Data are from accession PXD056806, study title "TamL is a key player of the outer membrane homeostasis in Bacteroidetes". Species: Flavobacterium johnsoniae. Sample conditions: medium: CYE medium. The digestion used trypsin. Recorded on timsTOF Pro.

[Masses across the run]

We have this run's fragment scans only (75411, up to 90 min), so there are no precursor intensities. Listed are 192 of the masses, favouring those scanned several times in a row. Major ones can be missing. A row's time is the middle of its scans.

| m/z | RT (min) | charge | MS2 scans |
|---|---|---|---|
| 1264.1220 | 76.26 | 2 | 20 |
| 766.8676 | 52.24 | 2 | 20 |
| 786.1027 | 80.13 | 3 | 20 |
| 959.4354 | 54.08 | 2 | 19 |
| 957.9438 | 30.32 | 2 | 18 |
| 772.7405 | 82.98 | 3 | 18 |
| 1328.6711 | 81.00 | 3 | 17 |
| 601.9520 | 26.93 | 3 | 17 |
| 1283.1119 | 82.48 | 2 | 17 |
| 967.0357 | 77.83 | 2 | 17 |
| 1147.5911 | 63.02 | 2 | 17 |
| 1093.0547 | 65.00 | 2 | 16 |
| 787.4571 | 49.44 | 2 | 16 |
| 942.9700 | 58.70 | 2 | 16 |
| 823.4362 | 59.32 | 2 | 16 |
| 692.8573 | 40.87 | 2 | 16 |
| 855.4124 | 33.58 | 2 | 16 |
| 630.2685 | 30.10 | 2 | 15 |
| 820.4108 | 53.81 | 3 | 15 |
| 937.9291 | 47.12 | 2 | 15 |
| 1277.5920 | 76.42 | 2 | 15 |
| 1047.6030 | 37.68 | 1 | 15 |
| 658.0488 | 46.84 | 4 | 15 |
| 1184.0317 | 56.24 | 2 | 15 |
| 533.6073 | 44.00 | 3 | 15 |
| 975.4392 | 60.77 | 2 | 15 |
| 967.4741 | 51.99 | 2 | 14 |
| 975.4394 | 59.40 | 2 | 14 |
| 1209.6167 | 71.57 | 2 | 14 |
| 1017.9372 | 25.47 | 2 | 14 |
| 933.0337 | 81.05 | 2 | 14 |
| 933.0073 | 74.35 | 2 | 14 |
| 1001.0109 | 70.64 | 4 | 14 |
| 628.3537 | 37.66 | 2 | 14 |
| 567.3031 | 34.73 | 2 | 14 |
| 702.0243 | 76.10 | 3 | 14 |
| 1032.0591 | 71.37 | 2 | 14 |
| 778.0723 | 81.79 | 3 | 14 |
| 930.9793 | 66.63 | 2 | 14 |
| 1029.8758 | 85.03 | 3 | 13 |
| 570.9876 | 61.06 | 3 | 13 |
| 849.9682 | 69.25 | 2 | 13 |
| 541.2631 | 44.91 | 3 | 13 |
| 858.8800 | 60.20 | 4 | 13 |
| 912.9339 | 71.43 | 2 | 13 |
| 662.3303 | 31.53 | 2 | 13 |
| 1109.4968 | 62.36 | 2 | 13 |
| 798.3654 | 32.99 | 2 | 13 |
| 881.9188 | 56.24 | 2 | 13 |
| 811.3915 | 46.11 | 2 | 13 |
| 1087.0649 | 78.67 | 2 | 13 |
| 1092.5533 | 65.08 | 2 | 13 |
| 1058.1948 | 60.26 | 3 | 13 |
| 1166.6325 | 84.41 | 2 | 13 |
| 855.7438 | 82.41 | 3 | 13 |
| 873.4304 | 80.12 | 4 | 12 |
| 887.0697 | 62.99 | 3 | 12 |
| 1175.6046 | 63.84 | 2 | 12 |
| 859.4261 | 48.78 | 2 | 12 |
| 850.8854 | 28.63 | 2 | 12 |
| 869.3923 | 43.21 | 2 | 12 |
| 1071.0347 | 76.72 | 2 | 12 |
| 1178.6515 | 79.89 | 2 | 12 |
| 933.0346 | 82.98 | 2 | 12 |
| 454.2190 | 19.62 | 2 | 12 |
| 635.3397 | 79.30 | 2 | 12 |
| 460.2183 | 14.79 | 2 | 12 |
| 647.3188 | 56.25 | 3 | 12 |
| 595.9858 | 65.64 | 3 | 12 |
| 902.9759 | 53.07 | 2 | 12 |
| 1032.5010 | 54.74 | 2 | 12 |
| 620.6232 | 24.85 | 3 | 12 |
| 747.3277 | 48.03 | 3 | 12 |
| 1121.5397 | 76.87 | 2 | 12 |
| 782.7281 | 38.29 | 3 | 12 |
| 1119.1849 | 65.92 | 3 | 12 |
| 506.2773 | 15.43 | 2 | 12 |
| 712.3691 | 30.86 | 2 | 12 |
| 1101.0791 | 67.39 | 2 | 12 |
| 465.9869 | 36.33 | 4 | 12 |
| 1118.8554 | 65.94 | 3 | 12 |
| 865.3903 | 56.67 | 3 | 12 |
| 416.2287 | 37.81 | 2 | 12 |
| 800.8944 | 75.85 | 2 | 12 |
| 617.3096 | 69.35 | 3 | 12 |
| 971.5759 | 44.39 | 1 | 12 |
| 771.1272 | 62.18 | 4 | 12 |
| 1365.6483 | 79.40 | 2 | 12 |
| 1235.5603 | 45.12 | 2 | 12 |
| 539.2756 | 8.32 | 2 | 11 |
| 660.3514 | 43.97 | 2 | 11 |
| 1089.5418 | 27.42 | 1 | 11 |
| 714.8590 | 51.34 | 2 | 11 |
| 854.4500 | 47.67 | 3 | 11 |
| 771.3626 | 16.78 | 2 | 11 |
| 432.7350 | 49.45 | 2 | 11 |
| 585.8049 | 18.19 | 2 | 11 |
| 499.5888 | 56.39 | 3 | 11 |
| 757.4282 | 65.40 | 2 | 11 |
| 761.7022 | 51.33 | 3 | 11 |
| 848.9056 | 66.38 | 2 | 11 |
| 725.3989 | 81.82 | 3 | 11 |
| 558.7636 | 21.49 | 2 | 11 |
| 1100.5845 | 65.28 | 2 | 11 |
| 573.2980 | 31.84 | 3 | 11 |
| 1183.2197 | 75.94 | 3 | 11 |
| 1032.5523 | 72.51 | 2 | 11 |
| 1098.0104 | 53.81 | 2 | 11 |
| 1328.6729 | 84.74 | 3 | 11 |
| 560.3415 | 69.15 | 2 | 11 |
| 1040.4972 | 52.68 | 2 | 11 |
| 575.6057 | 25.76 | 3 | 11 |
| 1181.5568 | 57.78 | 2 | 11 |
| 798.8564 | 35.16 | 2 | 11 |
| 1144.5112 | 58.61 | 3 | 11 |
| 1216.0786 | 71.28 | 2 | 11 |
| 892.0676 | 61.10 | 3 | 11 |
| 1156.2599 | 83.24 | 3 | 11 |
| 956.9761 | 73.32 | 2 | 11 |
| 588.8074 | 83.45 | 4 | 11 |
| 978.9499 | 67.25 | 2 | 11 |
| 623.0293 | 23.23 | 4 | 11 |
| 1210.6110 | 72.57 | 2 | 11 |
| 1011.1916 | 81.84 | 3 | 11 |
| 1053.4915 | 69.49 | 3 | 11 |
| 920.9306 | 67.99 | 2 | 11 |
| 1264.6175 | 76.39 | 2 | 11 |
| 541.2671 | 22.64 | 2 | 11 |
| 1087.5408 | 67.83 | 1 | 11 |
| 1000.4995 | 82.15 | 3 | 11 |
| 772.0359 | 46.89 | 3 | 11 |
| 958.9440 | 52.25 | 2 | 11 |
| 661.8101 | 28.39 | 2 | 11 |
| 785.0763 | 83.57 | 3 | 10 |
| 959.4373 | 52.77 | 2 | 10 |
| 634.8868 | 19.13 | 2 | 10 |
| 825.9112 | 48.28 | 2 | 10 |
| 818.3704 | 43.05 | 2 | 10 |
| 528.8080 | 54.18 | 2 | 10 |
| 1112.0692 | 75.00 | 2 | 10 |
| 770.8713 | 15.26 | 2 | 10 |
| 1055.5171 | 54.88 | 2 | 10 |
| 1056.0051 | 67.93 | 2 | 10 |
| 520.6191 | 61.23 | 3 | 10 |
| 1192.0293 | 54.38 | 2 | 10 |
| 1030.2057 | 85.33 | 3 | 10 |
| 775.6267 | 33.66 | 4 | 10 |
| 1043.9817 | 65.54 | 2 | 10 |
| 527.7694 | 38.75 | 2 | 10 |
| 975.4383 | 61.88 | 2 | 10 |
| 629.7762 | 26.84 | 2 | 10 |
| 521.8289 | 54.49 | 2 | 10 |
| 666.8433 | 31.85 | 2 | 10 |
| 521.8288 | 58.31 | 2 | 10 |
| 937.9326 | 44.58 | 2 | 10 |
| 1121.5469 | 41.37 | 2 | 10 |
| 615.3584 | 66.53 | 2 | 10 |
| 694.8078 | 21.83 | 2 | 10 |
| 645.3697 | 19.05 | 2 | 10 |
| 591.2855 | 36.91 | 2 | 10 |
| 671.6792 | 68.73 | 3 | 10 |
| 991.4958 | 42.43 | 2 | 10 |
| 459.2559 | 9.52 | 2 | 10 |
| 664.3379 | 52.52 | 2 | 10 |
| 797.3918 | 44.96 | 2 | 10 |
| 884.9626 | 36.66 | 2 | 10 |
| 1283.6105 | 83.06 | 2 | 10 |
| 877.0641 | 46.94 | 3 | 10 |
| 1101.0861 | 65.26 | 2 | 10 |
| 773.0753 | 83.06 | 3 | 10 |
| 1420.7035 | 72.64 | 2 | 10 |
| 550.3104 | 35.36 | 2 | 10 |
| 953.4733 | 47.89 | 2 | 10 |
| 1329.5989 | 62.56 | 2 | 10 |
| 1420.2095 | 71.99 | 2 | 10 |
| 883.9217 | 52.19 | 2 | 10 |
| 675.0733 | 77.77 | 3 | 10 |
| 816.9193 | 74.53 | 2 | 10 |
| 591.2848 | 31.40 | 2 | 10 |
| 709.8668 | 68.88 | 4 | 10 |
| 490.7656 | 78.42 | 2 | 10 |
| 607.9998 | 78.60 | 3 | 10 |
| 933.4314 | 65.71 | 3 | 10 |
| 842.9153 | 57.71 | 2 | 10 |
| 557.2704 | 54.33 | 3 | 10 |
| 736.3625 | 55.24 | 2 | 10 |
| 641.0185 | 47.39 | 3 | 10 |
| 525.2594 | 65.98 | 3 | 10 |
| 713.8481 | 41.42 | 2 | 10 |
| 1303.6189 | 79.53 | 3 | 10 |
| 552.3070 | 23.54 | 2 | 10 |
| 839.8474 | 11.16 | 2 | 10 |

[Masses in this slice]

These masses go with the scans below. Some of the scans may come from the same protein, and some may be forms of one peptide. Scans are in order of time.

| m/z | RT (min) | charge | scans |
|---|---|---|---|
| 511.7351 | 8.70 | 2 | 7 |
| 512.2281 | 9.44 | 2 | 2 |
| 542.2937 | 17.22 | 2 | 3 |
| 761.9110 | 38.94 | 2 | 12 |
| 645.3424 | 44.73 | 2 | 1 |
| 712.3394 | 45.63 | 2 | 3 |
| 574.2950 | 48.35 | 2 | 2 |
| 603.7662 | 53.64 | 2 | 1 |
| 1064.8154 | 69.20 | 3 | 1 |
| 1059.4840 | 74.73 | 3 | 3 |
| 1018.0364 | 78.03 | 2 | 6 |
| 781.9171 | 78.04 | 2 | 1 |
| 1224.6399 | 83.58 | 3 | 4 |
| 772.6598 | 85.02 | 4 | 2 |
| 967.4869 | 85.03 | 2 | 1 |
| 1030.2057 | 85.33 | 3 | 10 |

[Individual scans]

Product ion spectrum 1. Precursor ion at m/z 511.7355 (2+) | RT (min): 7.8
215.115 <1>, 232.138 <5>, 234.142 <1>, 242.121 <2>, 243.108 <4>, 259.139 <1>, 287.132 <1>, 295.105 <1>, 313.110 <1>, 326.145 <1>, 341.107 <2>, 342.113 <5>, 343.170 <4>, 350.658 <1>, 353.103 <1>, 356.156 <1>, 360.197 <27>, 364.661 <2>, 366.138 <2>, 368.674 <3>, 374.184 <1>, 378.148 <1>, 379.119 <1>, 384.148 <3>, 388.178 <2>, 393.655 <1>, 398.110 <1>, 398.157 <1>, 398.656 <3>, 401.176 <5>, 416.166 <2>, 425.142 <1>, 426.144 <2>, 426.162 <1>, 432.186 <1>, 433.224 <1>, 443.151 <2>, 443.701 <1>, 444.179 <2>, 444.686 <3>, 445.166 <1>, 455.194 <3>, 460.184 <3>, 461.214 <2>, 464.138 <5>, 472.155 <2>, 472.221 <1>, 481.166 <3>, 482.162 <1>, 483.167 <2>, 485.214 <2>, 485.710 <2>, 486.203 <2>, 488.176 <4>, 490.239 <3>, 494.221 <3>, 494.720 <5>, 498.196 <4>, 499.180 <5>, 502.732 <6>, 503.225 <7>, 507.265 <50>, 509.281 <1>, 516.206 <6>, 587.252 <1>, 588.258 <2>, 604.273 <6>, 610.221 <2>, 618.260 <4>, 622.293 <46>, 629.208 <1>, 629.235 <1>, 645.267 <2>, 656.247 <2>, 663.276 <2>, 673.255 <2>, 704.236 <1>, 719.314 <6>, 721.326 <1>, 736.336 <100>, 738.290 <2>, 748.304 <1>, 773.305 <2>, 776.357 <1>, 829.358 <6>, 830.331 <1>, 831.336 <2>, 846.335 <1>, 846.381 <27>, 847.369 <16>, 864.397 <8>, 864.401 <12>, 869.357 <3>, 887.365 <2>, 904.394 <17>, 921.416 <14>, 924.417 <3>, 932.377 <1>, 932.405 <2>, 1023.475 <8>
Candidates:
1. TGQNDFQGR (very high)
Source protein: Outer membrane receptor proteins, mostly Fe transport (SAMN05444388_101690, A0A1M5H4G5)
Interpreted peaks:
215.115,y2-NH3
232.138,y2
243.108,int. QN
259.139,a3
287.132,b3
343.170,y3-NH3
360.197,y3
368.674,y6++
384.148,b4-NH3
401.176,b4
461.214,y8++
490.239,y4-NH3
498.196,b5-H2O
499.180,b5-NH3
502.732,precursor-H2O++
503.225,precursor-NH3++
507.265,y4
516.206,b5
604.273,y5-H2O
622.293,y5
645.267,b6-H2O
663.276,b6
719.314,y6-NH3
736.336,y6
830.331,b8-H2O
831.336,b8-NH3
846.381,y7-H2O
847.369,y7-NH3
864.397,y7
904.394,y8-NH3
921.416,y8

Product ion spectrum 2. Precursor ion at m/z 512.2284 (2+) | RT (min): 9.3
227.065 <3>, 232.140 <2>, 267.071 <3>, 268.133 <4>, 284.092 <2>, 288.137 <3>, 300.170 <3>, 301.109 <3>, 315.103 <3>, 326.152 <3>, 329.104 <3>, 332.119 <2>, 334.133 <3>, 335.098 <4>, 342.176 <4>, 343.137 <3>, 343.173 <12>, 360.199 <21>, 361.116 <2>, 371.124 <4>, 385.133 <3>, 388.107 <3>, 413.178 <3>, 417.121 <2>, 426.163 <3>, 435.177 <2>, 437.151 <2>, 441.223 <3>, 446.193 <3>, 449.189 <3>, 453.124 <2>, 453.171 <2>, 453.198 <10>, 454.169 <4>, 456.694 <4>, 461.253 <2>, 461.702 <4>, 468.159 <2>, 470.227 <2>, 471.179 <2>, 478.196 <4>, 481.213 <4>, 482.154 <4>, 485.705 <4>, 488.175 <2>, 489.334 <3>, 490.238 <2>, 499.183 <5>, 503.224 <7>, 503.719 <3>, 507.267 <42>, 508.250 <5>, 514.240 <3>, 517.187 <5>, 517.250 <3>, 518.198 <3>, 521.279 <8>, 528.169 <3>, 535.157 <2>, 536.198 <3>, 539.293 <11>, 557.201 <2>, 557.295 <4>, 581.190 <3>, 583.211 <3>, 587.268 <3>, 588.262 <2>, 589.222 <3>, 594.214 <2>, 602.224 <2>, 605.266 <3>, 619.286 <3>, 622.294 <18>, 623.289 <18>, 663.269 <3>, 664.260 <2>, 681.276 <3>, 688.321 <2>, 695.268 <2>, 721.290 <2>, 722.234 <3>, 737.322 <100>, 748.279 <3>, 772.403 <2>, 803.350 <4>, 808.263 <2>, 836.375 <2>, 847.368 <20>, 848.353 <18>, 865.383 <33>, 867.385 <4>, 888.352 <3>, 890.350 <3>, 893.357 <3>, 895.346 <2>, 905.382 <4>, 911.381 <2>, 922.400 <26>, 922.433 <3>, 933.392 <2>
Relative to scan 1, the neutral mass is about 0.99 Da heavier. Recurring here: scan 1's y2, y3, y4 and y5. Moved by the same mass: that scan's b5 to 517.187, b6 to 664.260, y6 to 737.322, y7 to 865.383, y8 to 922.400.
Candidates:
1. TGQN(deam)DFQGR (very high)
Source protein: Outer membrane receptor proteins, mostly Fe transport (SAMN05444388_101690, A0A1M5H4G5)
Interpreted peaks:
232.140,y2
343.173,y3-NH3
360.199,y3
385.133,b4-NH3
461.702,y8++
490.238,y4-NH3
499.183,b5-H2O
503.224,precursor-H2O++
503.719,precursor-NH3++
507.267,y4
517.187,b5
605.266,y5-NH3
622.294,y5
664.260,b6
737.322,y6
847.368,y7-H2O
848.353,y7-NH3
865.383,y7
905.382,y8-NH3
922.400,y8

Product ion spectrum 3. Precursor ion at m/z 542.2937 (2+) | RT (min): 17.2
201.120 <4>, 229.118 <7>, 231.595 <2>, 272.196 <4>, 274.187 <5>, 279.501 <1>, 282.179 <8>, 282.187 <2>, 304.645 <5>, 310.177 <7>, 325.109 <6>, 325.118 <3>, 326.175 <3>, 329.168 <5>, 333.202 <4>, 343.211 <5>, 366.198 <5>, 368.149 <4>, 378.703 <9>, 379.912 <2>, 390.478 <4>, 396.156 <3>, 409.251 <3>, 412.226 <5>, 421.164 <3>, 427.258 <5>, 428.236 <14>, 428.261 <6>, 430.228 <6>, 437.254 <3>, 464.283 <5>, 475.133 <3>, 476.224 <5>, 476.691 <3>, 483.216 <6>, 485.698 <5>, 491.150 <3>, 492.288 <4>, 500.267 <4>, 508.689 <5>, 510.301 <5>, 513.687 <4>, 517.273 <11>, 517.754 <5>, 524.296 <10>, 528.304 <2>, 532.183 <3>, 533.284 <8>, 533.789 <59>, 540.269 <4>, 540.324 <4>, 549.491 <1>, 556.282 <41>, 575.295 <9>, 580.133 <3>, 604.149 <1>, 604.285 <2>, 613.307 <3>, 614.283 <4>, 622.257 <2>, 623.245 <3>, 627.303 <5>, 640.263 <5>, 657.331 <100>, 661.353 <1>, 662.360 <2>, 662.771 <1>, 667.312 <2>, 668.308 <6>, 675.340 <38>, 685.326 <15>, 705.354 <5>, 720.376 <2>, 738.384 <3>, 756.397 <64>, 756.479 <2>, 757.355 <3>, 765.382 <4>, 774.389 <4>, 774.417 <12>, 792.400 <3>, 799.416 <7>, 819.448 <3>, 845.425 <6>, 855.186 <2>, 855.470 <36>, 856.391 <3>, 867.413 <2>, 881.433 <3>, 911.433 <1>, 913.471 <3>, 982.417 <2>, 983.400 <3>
Candidates: unidentified

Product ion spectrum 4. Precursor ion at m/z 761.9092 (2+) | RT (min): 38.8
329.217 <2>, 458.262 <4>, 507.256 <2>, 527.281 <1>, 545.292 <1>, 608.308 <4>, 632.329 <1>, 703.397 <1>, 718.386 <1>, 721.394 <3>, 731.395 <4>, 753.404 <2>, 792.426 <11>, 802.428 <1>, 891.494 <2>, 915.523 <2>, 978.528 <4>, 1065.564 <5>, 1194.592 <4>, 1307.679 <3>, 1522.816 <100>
Candidates:
1. SKLESSVAITTMGAK (very high)
Source protein: Outer membrane receptor proteins, mostly Fe transport (SAMN05444388_101690, A0A1M5H4G5)
Interpreted peaks:
329.217,b3
458.262,b4
507.256,y5
527.281,b5-H2O
545.292,b5
608.308,y6
632.329,b6
703.397,a7
718.386,y14++
721.394,y7
731.395,b7
753.404,precursor-NH3++
792.426,y8
802.428,b8
891.494,y9
915.523,b9
978.528,y10
1065.564,y11
1194.592,y12
1307.679,y13
1522.816,precursor

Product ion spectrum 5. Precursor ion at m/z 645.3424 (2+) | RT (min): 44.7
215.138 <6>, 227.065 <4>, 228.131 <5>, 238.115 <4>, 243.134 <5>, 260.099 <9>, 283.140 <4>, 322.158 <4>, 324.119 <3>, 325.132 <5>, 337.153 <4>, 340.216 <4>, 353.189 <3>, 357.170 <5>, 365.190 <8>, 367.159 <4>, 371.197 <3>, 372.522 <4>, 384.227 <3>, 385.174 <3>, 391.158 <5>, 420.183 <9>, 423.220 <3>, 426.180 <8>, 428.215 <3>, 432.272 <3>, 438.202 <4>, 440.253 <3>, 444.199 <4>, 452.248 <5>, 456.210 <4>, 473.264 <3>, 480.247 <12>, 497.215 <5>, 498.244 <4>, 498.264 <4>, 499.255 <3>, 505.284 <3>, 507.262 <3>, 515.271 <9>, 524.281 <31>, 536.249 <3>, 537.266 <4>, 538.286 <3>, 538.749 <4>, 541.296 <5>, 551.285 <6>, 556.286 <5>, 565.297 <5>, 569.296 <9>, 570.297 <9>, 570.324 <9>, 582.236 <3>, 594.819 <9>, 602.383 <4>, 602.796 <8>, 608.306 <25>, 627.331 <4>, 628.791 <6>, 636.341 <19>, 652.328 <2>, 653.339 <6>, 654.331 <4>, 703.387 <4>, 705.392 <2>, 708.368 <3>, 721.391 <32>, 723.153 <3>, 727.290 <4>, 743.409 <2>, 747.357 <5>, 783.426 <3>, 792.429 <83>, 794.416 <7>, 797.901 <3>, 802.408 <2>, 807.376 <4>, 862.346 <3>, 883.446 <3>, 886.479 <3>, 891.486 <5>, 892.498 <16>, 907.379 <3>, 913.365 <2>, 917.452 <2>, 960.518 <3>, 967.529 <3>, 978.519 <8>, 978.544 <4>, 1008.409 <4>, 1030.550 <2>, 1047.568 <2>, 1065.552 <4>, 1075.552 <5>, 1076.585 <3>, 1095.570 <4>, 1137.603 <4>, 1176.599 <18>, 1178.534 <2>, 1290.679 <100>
Relative to scan 4, the neutral mass is about 233.13 Da lighter. Recurring here: that scan's y5, y6, y7, y8, y9 and y10. Moved by the same mass: that scan's b7 to 498.264 (b5 here), b8 to 569.296 (b6 here).
Candidates:
1. LES(-h2o)SVAITTMGAK (low)
2. LESS(-h2o)VAITTMGAK (very low)
The peaks do not settle the modification site.
Source protein: Outer membrane receptor proteins, mostly Fe transport (SAMN05444388_101690, A0A1M5H4G5)
Interpreted peaks (top candidate):
215.138,a2
243.134,b2
385.174,int. ES(-h2o)SV
480.247,b5-H2O
498.264,b5
507.262,y5
515.271,y11-H2O++
524.281,y11++
541.296,a6
551.285,b6-H2O
569.296,b6
608.306,y6
636.341,precursor-H2O++
703.387,y7-H2O
721.391,y7
783.426,b8
792.429,y8
891.486,y9
960.518,y10-H2O
978.519,y10
1047.568,y11
1176.599,y12

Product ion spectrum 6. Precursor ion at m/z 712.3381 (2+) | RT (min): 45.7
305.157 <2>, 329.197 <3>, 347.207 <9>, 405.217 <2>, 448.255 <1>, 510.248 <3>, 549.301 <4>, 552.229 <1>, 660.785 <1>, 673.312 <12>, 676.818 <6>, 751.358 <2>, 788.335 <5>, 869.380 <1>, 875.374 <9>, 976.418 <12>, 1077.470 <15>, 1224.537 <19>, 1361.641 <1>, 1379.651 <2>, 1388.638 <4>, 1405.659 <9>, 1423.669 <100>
Candidates:
1. AKFTTSDYGMFR (very high)
Source protein: Outer membrane receptor proteins, mostly Fe transport (SAMN05444388_101690, A0A1M5H4G5)
Interpreted peaks:
305.157,y2-NH3
329.197,b3-H2O
347.207,b3
448.255,b4
510.248,y4
549.301,b5
673.312,y5
676.818,y11++
751.358,b7
788.335,y6
875.374,y7
976.418,y8
1077.470,y9
1224.537,y10
1423.669,precursor

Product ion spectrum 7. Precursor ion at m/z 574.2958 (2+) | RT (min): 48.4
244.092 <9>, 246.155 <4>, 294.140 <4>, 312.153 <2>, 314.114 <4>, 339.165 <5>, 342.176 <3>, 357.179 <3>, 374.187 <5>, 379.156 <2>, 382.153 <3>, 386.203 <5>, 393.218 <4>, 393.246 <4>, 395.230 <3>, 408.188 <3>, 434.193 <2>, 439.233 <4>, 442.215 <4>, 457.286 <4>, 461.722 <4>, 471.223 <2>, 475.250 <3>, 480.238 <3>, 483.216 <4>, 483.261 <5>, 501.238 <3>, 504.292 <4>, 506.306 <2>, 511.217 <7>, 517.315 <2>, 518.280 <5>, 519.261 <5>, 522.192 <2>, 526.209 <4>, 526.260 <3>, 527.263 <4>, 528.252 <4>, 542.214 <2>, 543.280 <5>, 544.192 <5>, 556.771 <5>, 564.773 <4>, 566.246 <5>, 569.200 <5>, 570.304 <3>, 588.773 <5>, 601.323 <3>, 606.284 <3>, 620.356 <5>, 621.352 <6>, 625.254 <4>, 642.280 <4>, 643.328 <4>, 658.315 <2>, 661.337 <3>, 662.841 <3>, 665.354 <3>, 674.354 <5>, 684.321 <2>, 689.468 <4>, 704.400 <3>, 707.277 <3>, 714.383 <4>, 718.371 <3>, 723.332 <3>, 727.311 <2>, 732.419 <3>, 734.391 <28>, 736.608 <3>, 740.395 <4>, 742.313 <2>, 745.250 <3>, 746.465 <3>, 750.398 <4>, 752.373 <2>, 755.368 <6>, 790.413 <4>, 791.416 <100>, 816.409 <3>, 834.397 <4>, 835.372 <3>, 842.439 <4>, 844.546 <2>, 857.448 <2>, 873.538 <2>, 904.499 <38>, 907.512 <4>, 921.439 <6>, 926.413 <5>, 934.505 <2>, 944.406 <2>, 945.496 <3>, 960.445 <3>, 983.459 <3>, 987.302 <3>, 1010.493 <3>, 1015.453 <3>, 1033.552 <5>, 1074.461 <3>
Candidates:
1. GGEIGNNLFAR (very high)
Source protein: Outer membrane receptor proteins, mostly Fe transport (SAMN05444388_101690, A0A1M5H4G5)
Interpreted peaks:
244.092,b3
246.155,y2
339.165,b4-H2O
342.176,int. NNL
357.179,b4
393.218,y3
506.306,y4
511.217,b6-NH3
620.356,y5
625.254,b7-NH3
642.280,b7
734.391,y6
755.368,b8
791.416,y7
904.499,y8
1033.552,y9

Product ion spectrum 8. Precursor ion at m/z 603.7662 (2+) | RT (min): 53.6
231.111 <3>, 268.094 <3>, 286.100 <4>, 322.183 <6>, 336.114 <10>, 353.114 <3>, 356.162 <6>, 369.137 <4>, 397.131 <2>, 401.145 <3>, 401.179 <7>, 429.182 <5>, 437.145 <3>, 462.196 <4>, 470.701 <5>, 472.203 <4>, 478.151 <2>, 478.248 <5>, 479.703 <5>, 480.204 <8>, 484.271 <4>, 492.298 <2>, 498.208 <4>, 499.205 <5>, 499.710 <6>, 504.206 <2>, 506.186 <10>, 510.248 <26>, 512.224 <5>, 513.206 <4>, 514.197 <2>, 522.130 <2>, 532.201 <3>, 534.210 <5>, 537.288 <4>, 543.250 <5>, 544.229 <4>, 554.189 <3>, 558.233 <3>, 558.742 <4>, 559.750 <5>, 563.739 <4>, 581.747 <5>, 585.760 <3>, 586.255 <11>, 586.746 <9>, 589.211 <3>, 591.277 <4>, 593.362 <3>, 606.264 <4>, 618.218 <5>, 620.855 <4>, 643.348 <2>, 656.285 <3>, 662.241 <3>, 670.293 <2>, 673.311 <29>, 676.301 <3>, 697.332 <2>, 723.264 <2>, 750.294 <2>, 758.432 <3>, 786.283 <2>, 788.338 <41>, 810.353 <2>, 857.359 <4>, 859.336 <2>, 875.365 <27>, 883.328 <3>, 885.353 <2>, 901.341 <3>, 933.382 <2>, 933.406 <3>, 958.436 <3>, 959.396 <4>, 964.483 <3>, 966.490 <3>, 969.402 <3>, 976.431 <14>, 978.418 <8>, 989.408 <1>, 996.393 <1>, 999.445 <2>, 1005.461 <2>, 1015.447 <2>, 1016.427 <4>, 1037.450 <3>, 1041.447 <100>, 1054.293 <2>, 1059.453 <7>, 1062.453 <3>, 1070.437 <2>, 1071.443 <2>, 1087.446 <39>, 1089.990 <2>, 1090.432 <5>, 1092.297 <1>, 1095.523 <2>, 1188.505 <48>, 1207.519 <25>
Relative to scan 6, this peptide measures about 217.14 Da lighter. Recurring here: scan 6's y4, y5, y6, y7 and y8. Moved by the same mass: that scan's b4 to 231.111 (b2 here), b7 to 534.210 (b5 here).
Candidates:
1. FT(-h2o)TSDYGMFR (high)
Source protein: Outer membrane receptor proteins, mostly Fe transport (SAMN05444388_101690, A0A1M5H4G5)
Interpreted peaks:
231.111,b2
322.183,y2
401.179,b4-H2O
429.182,y7-H2O++
479.703,y8-H2O++
480.204,y8-NH3++
510.248,y4
534.210,b5
656.285,y5-NH3
673.311,y5
788.338,y6
857.359,y7-H2O
875.365,y7
885.353,b8
959.396,y8-NH3
976.431,y8
1041.447,y9-H2O
1059.453,y9

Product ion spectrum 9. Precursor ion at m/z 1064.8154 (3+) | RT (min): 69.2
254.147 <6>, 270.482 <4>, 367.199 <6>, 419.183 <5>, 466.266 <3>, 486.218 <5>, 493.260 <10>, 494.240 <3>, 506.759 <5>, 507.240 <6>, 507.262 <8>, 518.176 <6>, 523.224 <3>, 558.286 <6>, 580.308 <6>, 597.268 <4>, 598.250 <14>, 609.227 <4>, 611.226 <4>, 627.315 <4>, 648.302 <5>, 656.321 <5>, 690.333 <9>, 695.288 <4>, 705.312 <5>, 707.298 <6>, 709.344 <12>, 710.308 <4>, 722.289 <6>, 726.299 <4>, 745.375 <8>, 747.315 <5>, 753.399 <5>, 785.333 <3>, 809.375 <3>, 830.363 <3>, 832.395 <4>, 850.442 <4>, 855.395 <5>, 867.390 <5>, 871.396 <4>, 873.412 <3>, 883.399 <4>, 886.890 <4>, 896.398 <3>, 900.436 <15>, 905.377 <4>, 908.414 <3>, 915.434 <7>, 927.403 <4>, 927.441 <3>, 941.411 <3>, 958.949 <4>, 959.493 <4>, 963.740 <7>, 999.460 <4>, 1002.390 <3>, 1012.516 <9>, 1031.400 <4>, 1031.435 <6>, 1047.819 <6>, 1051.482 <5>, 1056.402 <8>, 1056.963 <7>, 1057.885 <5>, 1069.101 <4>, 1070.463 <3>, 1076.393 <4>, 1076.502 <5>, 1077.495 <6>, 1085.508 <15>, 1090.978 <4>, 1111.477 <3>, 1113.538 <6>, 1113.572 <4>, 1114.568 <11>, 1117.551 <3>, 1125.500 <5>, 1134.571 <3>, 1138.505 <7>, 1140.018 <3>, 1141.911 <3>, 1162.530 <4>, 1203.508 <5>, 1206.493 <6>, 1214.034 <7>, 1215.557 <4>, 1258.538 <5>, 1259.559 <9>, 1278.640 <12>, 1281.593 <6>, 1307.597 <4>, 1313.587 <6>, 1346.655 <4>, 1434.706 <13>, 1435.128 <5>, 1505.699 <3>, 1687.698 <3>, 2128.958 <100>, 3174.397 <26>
Candidates:
1. STVTDENGGYSFSNVEAGTYTIM(ox)ATNVGYK (high)
Source protein: Outer membrane receptor proteins, mostly Fe transport (SAMN05444388_101690, A0A1M5H4G5)
Interpreted peaks:
367.199,y3
466.266,y4
486.218,b5-H2O
506.759,y9++
580.308,y5
709.344,y13-NH3++
747.315,b7
809.375,y15-NH3++
915.434,y17-H2O++
958.949,y18-H2O++
1012.516,y9
1076.502,y20-NH3++
1113.572,y10
1258.538,b12
1434.706,y13
1687.698,b16

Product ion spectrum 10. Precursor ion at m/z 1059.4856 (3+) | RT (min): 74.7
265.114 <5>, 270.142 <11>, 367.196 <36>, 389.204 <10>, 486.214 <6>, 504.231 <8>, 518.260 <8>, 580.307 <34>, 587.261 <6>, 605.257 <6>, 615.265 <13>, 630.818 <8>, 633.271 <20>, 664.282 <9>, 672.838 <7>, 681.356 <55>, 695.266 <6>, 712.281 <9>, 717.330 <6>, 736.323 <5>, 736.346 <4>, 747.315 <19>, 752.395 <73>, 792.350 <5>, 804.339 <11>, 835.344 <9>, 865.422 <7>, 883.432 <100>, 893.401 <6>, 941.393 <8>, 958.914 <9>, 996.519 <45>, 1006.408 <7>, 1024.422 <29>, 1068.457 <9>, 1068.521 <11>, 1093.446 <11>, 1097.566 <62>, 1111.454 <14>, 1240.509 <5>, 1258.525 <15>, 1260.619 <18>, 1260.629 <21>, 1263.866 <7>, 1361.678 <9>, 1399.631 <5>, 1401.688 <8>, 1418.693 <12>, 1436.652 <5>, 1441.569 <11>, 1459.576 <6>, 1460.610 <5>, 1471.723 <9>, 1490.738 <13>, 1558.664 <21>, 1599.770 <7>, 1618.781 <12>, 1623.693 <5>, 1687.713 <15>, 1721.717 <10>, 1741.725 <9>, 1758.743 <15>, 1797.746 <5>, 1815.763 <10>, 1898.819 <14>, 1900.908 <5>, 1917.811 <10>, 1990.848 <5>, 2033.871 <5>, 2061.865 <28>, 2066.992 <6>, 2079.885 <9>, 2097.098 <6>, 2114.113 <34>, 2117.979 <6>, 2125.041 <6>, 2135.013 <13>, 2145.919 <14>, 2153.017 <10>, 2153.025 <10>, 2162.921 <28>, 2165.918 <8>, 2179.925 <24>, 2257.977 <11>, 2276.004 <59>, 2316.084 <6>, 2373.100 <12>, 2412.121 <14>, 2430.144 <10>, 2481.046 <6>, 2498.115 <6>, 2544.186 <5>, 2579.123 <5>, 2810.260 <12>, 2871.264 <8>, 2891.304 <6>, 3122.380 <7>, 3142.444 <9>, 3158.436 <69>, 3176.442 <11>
Relative to scan 9, this peptide measures about 15.99 Da lighter. Recurring here: scan 9's b7, b12, b16, y3 and y5. Moved by the same mass: that scan's y9 to 996.519, y10 to 1097.566, y13 to 1418.693.
Candidates:
1. STVTDENGGYSFSNVEAGTYTIMATNVGYK (very high)
Source protein: Outer membrane receptor proteins, mostly Fe transport (SAMN05444388_101690, A0A1M5H4G5)
Interpreted peaks:
270.142,b3-H2O
367.196,y3
389.204,b4
486.214,b5-H2O
504.231,b5
580.307,y5
615.265,b6-H2O
630.818,y11++
633.271,b6
681.356,y6
747.315,b7
752.395,y7
804.339,b8
865.422,y8-H2O
883.432,y8
996.519,y9
1006.408,b10-H2O
1024.422,b10
1093.446,b11-H2O
1097.566,y10
1111.454,b11
1240.509,b12-H2O
1258.525,b12
1260.629,y11
1361.678,y12
1401.688,y13-NH3
1418.693,y13
1436.652,y27-NH3++
1471.723,y14-H2O
1558.664,b15
1618.781,y15
1687.713,b16
1741.725,b17-NH3
1758.743,b17
1797.746,b18-H2O
1815.763,b18
1898.819,b19-H2O
1900.908,y18-H2O
2061.865,b20-H2O
2079.885,b20
2135.013,y20-H2O
2153.025,y20
2162.921,b21-H2O
2276.004,b22-H2O
2316.084,y21
2373.100,y22
2412.121,y23-H2O
2430.144,y23
2544.186,y24
2579.123,b25-H2O
2810.260,b27
2871.264,y27-H2O
3176.442,precursor

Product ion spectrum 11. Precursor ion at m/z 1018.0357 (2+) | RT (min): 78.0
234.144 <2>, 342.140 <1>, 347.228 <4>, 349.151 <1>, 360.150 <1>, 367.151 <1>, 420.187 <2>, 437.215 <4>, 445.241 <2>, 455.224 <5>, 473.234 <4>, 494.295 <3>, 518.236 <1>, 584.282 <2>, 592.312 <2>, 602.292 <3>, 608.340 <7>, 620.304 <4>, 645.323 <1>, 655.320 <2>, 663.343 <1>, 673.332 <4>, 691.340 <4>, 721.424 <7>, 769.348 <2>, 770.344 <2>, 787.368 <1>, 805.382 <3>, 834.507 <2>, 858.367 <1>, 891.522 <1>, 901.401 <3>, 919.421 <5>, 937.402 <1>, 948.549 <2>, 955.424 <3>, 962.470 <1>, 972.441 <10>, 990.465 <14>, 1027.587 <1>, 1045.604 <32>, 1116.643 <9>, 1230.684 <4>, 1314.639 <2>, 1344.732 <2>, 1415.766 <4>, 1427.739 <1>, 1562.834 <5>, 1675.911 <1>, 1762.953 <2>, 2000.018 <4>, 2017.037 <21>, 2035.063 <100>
Candidates:
1. GGSASIFANNAPGGIINFISK (very high)
Source protein: Outer membrane receptor proteins, mostly Fe transport (SAMN05444388_101690, A0A1M5H4G5)
Interpreted peaks:
234.144,y2
342.140,b5-H2O
347.228,y3
360.150,b5
445.241,a6
455.224,b6-H2O
473.234,b6
494.295,y4
592.312,a7
602.292,b7-H2O
608.340,y5
620.304,b7
663.343,a8
673.332,b8-H2O
691.340,b8
721.424,y6
787.368,b9-H2O
805.382,b9
834.507,y7
891.522,y8
901.401,b10-H2O
919.421,b10
948.549,y9
962.470,a11
972.441,b11-H2O
990.465,b11
1027.587,y10-H2O
1045.604,y10
1116.643,y11
1230.684,y12
1314.639,b15
1344.732,y13
1415.766,y14
1427.739,b16
1562.834,y15
1675.911,y16
1762.953,y17
2035.063,precursor

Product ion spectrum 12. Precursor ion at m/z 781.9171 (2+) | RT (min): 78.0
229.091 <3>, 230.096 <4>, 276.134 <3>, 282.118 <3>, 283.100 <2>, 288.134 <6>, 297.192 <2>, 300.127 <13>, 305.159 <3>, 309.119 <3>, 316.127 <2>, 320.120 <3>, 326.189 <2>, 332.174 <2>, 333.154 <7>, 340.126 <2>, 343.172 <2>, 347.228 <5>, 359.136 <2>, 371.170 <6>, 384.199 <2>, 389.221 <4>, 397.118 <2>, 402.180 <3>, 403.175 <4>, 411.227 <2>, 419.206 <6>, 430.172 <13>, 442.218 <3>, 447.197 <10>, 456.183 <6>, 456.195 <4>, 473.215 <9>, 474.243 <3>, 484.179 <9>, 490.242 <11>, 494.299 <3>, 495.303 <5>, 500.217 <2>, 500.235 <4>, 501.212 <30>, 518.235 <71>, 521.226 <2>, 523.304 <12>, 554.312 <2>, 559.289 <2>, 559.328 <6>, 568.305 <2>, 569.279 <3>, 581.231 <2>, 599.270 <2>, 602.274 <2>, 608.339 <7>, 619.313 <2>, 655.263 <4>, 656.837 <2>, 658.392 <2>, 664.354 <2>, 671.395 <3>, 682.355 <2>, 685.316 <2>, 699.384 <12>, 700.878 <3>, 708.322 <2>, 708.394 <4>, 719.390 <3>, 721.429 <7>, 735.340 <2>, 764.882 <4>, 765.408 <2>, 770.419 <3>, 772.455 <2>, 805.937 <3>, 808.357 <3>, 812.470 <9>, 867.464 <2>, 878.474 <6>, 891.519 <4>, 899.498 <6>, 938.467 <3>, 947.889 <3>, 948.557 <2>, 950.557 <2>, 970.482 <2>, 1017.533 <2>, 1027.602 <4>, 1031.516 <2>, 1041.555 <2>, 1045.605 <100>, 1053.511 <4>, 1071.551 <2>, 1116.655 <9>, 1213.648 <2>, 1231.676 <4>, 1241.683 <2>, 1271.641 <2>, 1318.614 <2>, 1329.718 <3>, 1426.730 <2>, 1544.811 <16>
Compared with scan 11, this peptide measures about 472.24 Da lighter. Shared peaks include that scan's y3, y4, y5, y6, y8, y9, y10 and y11. Moved by the same mass: scan 11's b9 to 333.154 (b3 here), b11 to 518.235 (b5 here).
Candidates:
1. FANNAPGGIINFISK (very high)
Source protein: Outer membrane receptor proteins, mostly Fe transport (SAMN05444388_101690, A0A1M5H4G5)
Interpreted peaks:
305.159,a3
316.127,b3-NH3
333.154,b3
347.228,y3
371.170,int. ANNA
419.206,a4
430.172,b4-NH3
447.197,b4
490.242,a5
494.299,y4
500.217,b5-H2O
501.212,b5-NH3
518.235,b5
523.304,y10++
608.339,y5
664.354,y13-NH3++
699.384,y14-H2O++
708.394,y14++
721.429,y6
891.519,y8
938.467,b10-NH3
948.557,y9
1027.602,y10-H2O
1045.605,y10
1116.655,y11
1213.648,y12-NH3
1329.718,b13

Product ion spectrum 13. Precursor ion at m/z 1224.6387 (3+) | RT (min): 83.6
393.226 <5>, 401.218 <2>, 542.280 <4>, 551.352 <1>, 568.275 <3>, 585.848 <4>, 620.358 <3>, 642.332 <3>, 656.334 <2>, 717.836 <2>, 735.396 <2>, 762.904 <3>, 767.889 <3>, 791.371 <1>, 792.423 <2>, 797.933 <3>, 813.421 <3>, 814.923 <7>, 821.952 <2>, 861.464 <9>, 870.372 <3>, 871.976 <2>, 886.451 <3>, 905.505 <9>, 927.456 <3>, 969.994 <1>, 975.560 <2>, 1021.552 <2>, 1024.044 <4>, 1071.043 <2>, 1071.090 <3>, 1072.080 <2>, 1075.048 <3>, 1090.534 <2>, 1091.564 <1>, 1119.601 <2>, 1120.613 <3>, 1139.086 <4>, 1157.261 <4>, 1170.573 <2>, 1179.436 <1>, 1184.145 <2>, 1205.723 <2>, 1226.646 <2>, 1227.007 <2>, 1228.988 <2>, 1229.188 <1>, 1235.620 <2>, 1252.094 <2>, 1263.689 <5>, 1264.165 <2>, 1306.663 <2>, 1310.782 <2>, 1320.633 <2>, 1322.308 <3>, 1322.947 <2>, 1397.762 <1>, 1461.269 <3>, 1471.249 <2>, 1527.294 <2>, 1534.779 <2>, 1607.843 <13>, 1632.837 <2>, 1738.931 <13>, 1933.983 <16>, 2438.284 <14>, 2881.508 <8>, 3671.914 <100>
Compared with scan 7, this peptide measures about 2524.32 Da heavier. Shared peaks include that scan's y3 and y5. Shifted by that mass: scan 7's b4 to 2881.508 (b29 here).
Candidates:
1. AIEDRAPSSTAALLQTIPGFVVEASGGEIGNNLFAR (high)
Source protein: Outer membrane receptor proteins, mostly Fe transport (SAMN05444388_101690, A0A1M5H4G5)
Interpreted peaks:
393.226,y3
401.218,int. PGFV
568.275,b5-NH3
620.358,y5
642.332,b13++
656.334,b6
762.904,b15++
813.421,b16++
861.464,b17-NH3++
927.456,b9
1024.044,y20++
1119.601,b22++
1170.573,b12
1184.145,b23++
1461.269,b30-NH3++
1607.843,b16-H2O
1632.837,y16
1738.931,b17
1933.983,y19
2438.284,b24
2881.508,b29
3671.914,precursor

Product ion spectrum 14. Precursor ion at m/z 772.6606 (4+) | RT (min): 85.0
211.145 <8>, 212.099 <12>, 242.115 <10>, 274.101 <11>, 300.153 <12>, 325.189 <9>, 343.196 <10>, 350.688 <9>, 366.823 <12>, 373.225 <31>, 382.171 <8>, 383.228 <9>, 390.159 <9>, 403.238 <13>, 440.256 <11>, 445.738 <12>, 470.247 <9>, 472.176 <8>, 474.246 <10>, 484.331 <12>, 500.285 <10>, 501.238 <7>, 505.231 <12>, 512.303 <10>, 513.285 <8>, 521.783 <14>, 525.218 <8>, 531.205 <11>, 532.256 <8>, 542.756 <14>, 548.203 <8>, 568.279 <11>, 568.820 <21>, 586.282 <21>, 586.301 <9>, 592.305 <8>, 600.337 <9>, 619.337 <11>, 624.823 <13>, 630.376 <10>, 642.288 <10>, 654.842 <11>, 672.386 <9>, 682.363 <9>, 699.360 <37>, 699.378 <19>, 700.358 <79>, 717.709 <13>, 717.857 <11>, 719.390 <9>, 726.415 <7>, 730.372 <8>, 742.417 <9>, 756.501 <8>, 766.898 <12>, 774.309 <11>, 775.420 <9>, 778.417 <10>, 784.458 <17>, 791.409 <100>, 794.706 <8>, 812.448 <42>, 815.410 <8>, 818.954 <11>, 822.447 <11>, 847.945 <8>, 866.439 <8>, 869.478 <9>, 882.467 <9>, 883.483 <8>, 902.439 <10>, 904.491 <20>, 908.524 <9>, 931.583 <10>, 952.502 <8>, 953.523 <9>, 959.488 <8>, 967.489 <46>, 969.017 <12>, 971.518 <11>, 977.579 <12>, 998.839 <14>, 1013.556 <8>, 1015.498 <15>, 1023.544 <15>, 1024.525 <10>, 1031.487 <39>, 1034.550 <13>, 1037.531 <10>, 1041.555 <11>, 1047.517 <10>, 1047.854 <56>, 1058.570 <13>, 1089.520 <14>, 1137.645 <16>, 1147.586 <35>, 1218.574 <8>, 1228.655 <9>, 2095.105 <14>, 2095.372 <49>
Candidates:
1. APSSTAALLQTIPGFVVEASGGEIGNNLFAR (high)
Source protein: Outer membrane receptor proteins, mostly Fe transport (SAMN05444388_101690, A0A1M5H4G5)
Interpreted peaks:
300.153,int. VEA
343.196,int. LQT
500.285,int. PGFVV
568.279,b7-H2O
586.282,b7
699.360,b8
717.857,y14++
784.458,a9
791.409,y7
812.448,b9
904.491,y8
967.489,y19++
1013.556,a11
1023.544,b11-H2O
1024.525,b11-NH3
1041.555,b11
1147.586,y11

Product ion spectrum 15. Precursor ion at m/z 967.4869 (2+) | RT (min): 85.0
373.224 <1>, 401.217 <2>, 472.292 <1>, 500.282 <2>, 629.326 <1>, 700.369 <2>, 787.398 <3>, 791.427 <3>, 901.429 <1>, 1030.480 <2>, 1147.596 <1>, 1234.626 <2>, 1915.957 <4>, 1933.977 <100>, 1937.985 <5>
Candidates:
1. PGFVVEASGGEIGNNLFAR (high)
Source protein: Outer membrane receptor proteins, mostly Fe transport (SAMN05444388_101690, A0A1M5H4G5)
Interpreted peaks:
373.224,a4
401.217,b4
472.292,a5
500.282,b5
629.326,b6
700.369,b7
787.398,b8
791.427,y7
901.429,b10
1030.480,b11
1147.596,y11
1234.626,y12
1933.977,precursor

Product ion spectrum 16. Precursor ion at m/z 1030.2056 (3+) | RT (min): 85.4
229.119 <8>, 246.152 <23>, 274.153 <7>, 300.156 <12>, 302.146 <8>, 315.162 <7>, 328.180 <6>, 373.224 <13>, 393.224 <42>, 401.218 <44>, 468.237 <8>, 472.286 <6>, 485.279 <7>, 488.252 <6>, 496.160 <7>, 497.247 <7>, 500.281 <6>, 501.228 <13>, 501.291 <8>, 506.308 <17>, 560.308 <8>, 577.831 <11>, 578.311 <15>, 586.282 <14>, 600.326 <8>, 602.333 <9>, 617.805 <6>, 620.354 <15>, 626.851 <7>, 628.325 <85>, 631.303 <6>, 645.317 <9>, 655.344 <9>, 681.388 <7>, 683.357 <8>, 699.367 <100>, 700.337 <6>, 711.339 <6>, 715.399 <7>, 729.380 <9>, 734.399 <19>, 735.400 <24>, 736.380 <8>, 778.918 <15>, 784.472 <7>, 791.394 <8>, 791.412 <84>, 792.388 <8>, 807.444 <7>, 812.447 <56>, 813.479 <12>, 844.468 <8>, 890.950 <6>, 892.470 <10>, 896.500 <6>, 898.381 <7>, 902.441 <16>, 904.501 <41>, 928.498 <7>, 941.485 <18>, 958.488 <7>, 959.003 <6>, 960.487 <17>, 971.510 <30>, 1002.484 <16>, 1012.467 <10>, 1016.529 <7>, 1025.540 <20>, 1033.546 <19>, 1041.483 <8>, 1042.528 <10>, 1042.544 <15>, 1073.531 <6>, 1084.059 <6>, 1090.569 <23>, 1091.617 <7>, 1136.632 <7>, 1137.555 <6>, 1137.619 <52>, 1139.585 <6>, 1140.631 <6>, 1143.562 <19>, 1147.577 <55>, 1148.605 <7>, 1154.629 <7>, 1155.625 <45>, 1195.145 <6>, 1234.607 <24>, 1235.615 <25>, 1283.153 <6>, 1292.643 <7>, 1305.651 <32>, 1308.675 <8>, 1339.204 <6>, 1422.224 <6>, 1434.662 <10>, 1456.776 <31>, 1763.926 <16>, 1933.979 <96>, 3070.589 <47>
Compared with scan 14, the neutral mass is about 0.98 Da heavier. Shared peaks include scan 14's b7, b8, b9, y7, y8 and y11. Moved by the same mass: scan 14's b11 to 1042.544.
Candidates:
1. APSSTAALLQ(deam)TIPGFVVEASGGEIGNNLFAR (very high)
Source protein: Outer membrane receptor proteins, mostly Fe transport (SAMN05444388_101690, A0A1M5H4G5)
Interpreted peaks:
229.119,int. VE
246.152,y2
300.156,int. VEA
393.224,y3
401.218,int. PGFV
506.308,y4
586.282,b7
617.805,y12++
620.354,y5
699.367,b8
734.399,y6
791.412,y7
812.447,b9
904.501,y8
941.485,b10
958.488,y19-H2O++
1016.529,y9-NH3
1033.546,y9
1042.544,b11
1073.531,y10-NH3
1090.569,y10
1137.619,b12-H2O
1147.577,y11
1155.625,b12
1234.607,y12
1235.615,y12 13C
1305.651,y13
1456.776,b15
1933.979,y19

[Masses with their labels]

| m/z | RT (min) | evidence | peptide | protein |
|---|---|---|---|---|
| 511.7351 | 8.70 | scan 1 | TGQNDFQGR | Outer membrane receptor proteins, mostly Fe transport (A0A1M5H4G5) |
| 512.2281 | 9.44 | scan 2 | TGQN(deam)DFQGR | Outer membrane receptor proteins, mostly Fe transport (A0A1M5H4G5) |
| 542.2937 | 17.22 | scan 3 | unassigned | - |
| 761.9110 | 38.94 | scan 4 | SKLESSVAITTMGAK | Outer membrane receptor proteins, mostly Fe transport (A0A1M5H4G5) |
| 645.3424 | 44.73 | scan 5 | LES(-h2o)SVAITTMGAK (site uncertain) | Outer membrane receptor proteins, mostly Fe transport (A0A1M5H4G5) |
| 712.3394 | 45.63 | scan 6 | AKFTTSDYGMFR | Outer membrane receptor proteins, mostly Fe transport (A0A1M5H4G5) |
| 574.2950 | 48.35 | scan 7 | GGEIGNNLFAR | Outer membrane receptor proteins, mostly Fe transport (A0A1M5H4G5) |
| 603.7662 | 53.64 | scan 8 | FT(-h2o)TSDYGMFR | Outer membrane receptor proteins, mostly Fe transport (A0A1M5H4G5) |
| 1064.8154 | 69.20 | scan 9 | STVTDENGGYSFSNVEAGTYTIM(ox)ATNVGYK | Outer membrane receptor proteins, mostly Fe transport (A0A1M5H4G5) |
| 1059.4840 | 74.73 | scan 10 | STVTDENGGYSFSNVEAGTYTIMATNVGYK | Outer membrane receptor proteins, mostly Fe transport (A0A1M5H4G5) |
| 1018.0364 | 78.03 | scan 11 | GGSASIFANNAPGGIINFISK | Outer membrane receptor proteins, mostly Fe transport (A0A1M5H4G5) |
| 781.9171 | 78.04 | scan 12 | FANNAPGGIINFISK | Outer membrane receptor proteins, mostly Fe transport (A0A1M5H4G5) |
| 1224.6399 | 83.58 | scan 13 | AIEDRAPSSTAALLQTIPGFVVEASGGEIGNNLFAR | Outer membrane receptor proteins, mostly Fe transport (A0A1M5H4G5) |
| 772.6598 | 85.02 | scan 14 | APSSTAALLQTIPGFVVEASGGEIGNNLFAR | Outer membrane receptor proteins, mostly Fe transport (A0A1M5H4G5) |
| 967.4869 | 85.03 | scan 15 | PGFVVEASGGEIGNNLFAR | Outer membrane receptor proteins, mostly Fe transport (A0A1M5H4G5) |
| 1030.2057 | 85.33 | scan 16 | APSSTAALLQ(deam)TIPGFVVEASGGEIGNNLFAR | Outer membrane receptor proteins, mostly Fe transport (A0A1M5H4G5) |

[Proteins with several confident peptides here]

- Scans 1, 2, 4, 5, 6, 7, 8, 9, 10, 11, 12, 13, 14, 15 and 16: 12 peptides of Outer membrane receptor proteins, mostly Fe transport (SAMN05444388_101690, A0A1M5H4G5). These scans cover residues 57-86, 126-176 and 225-266 of its 879 residues.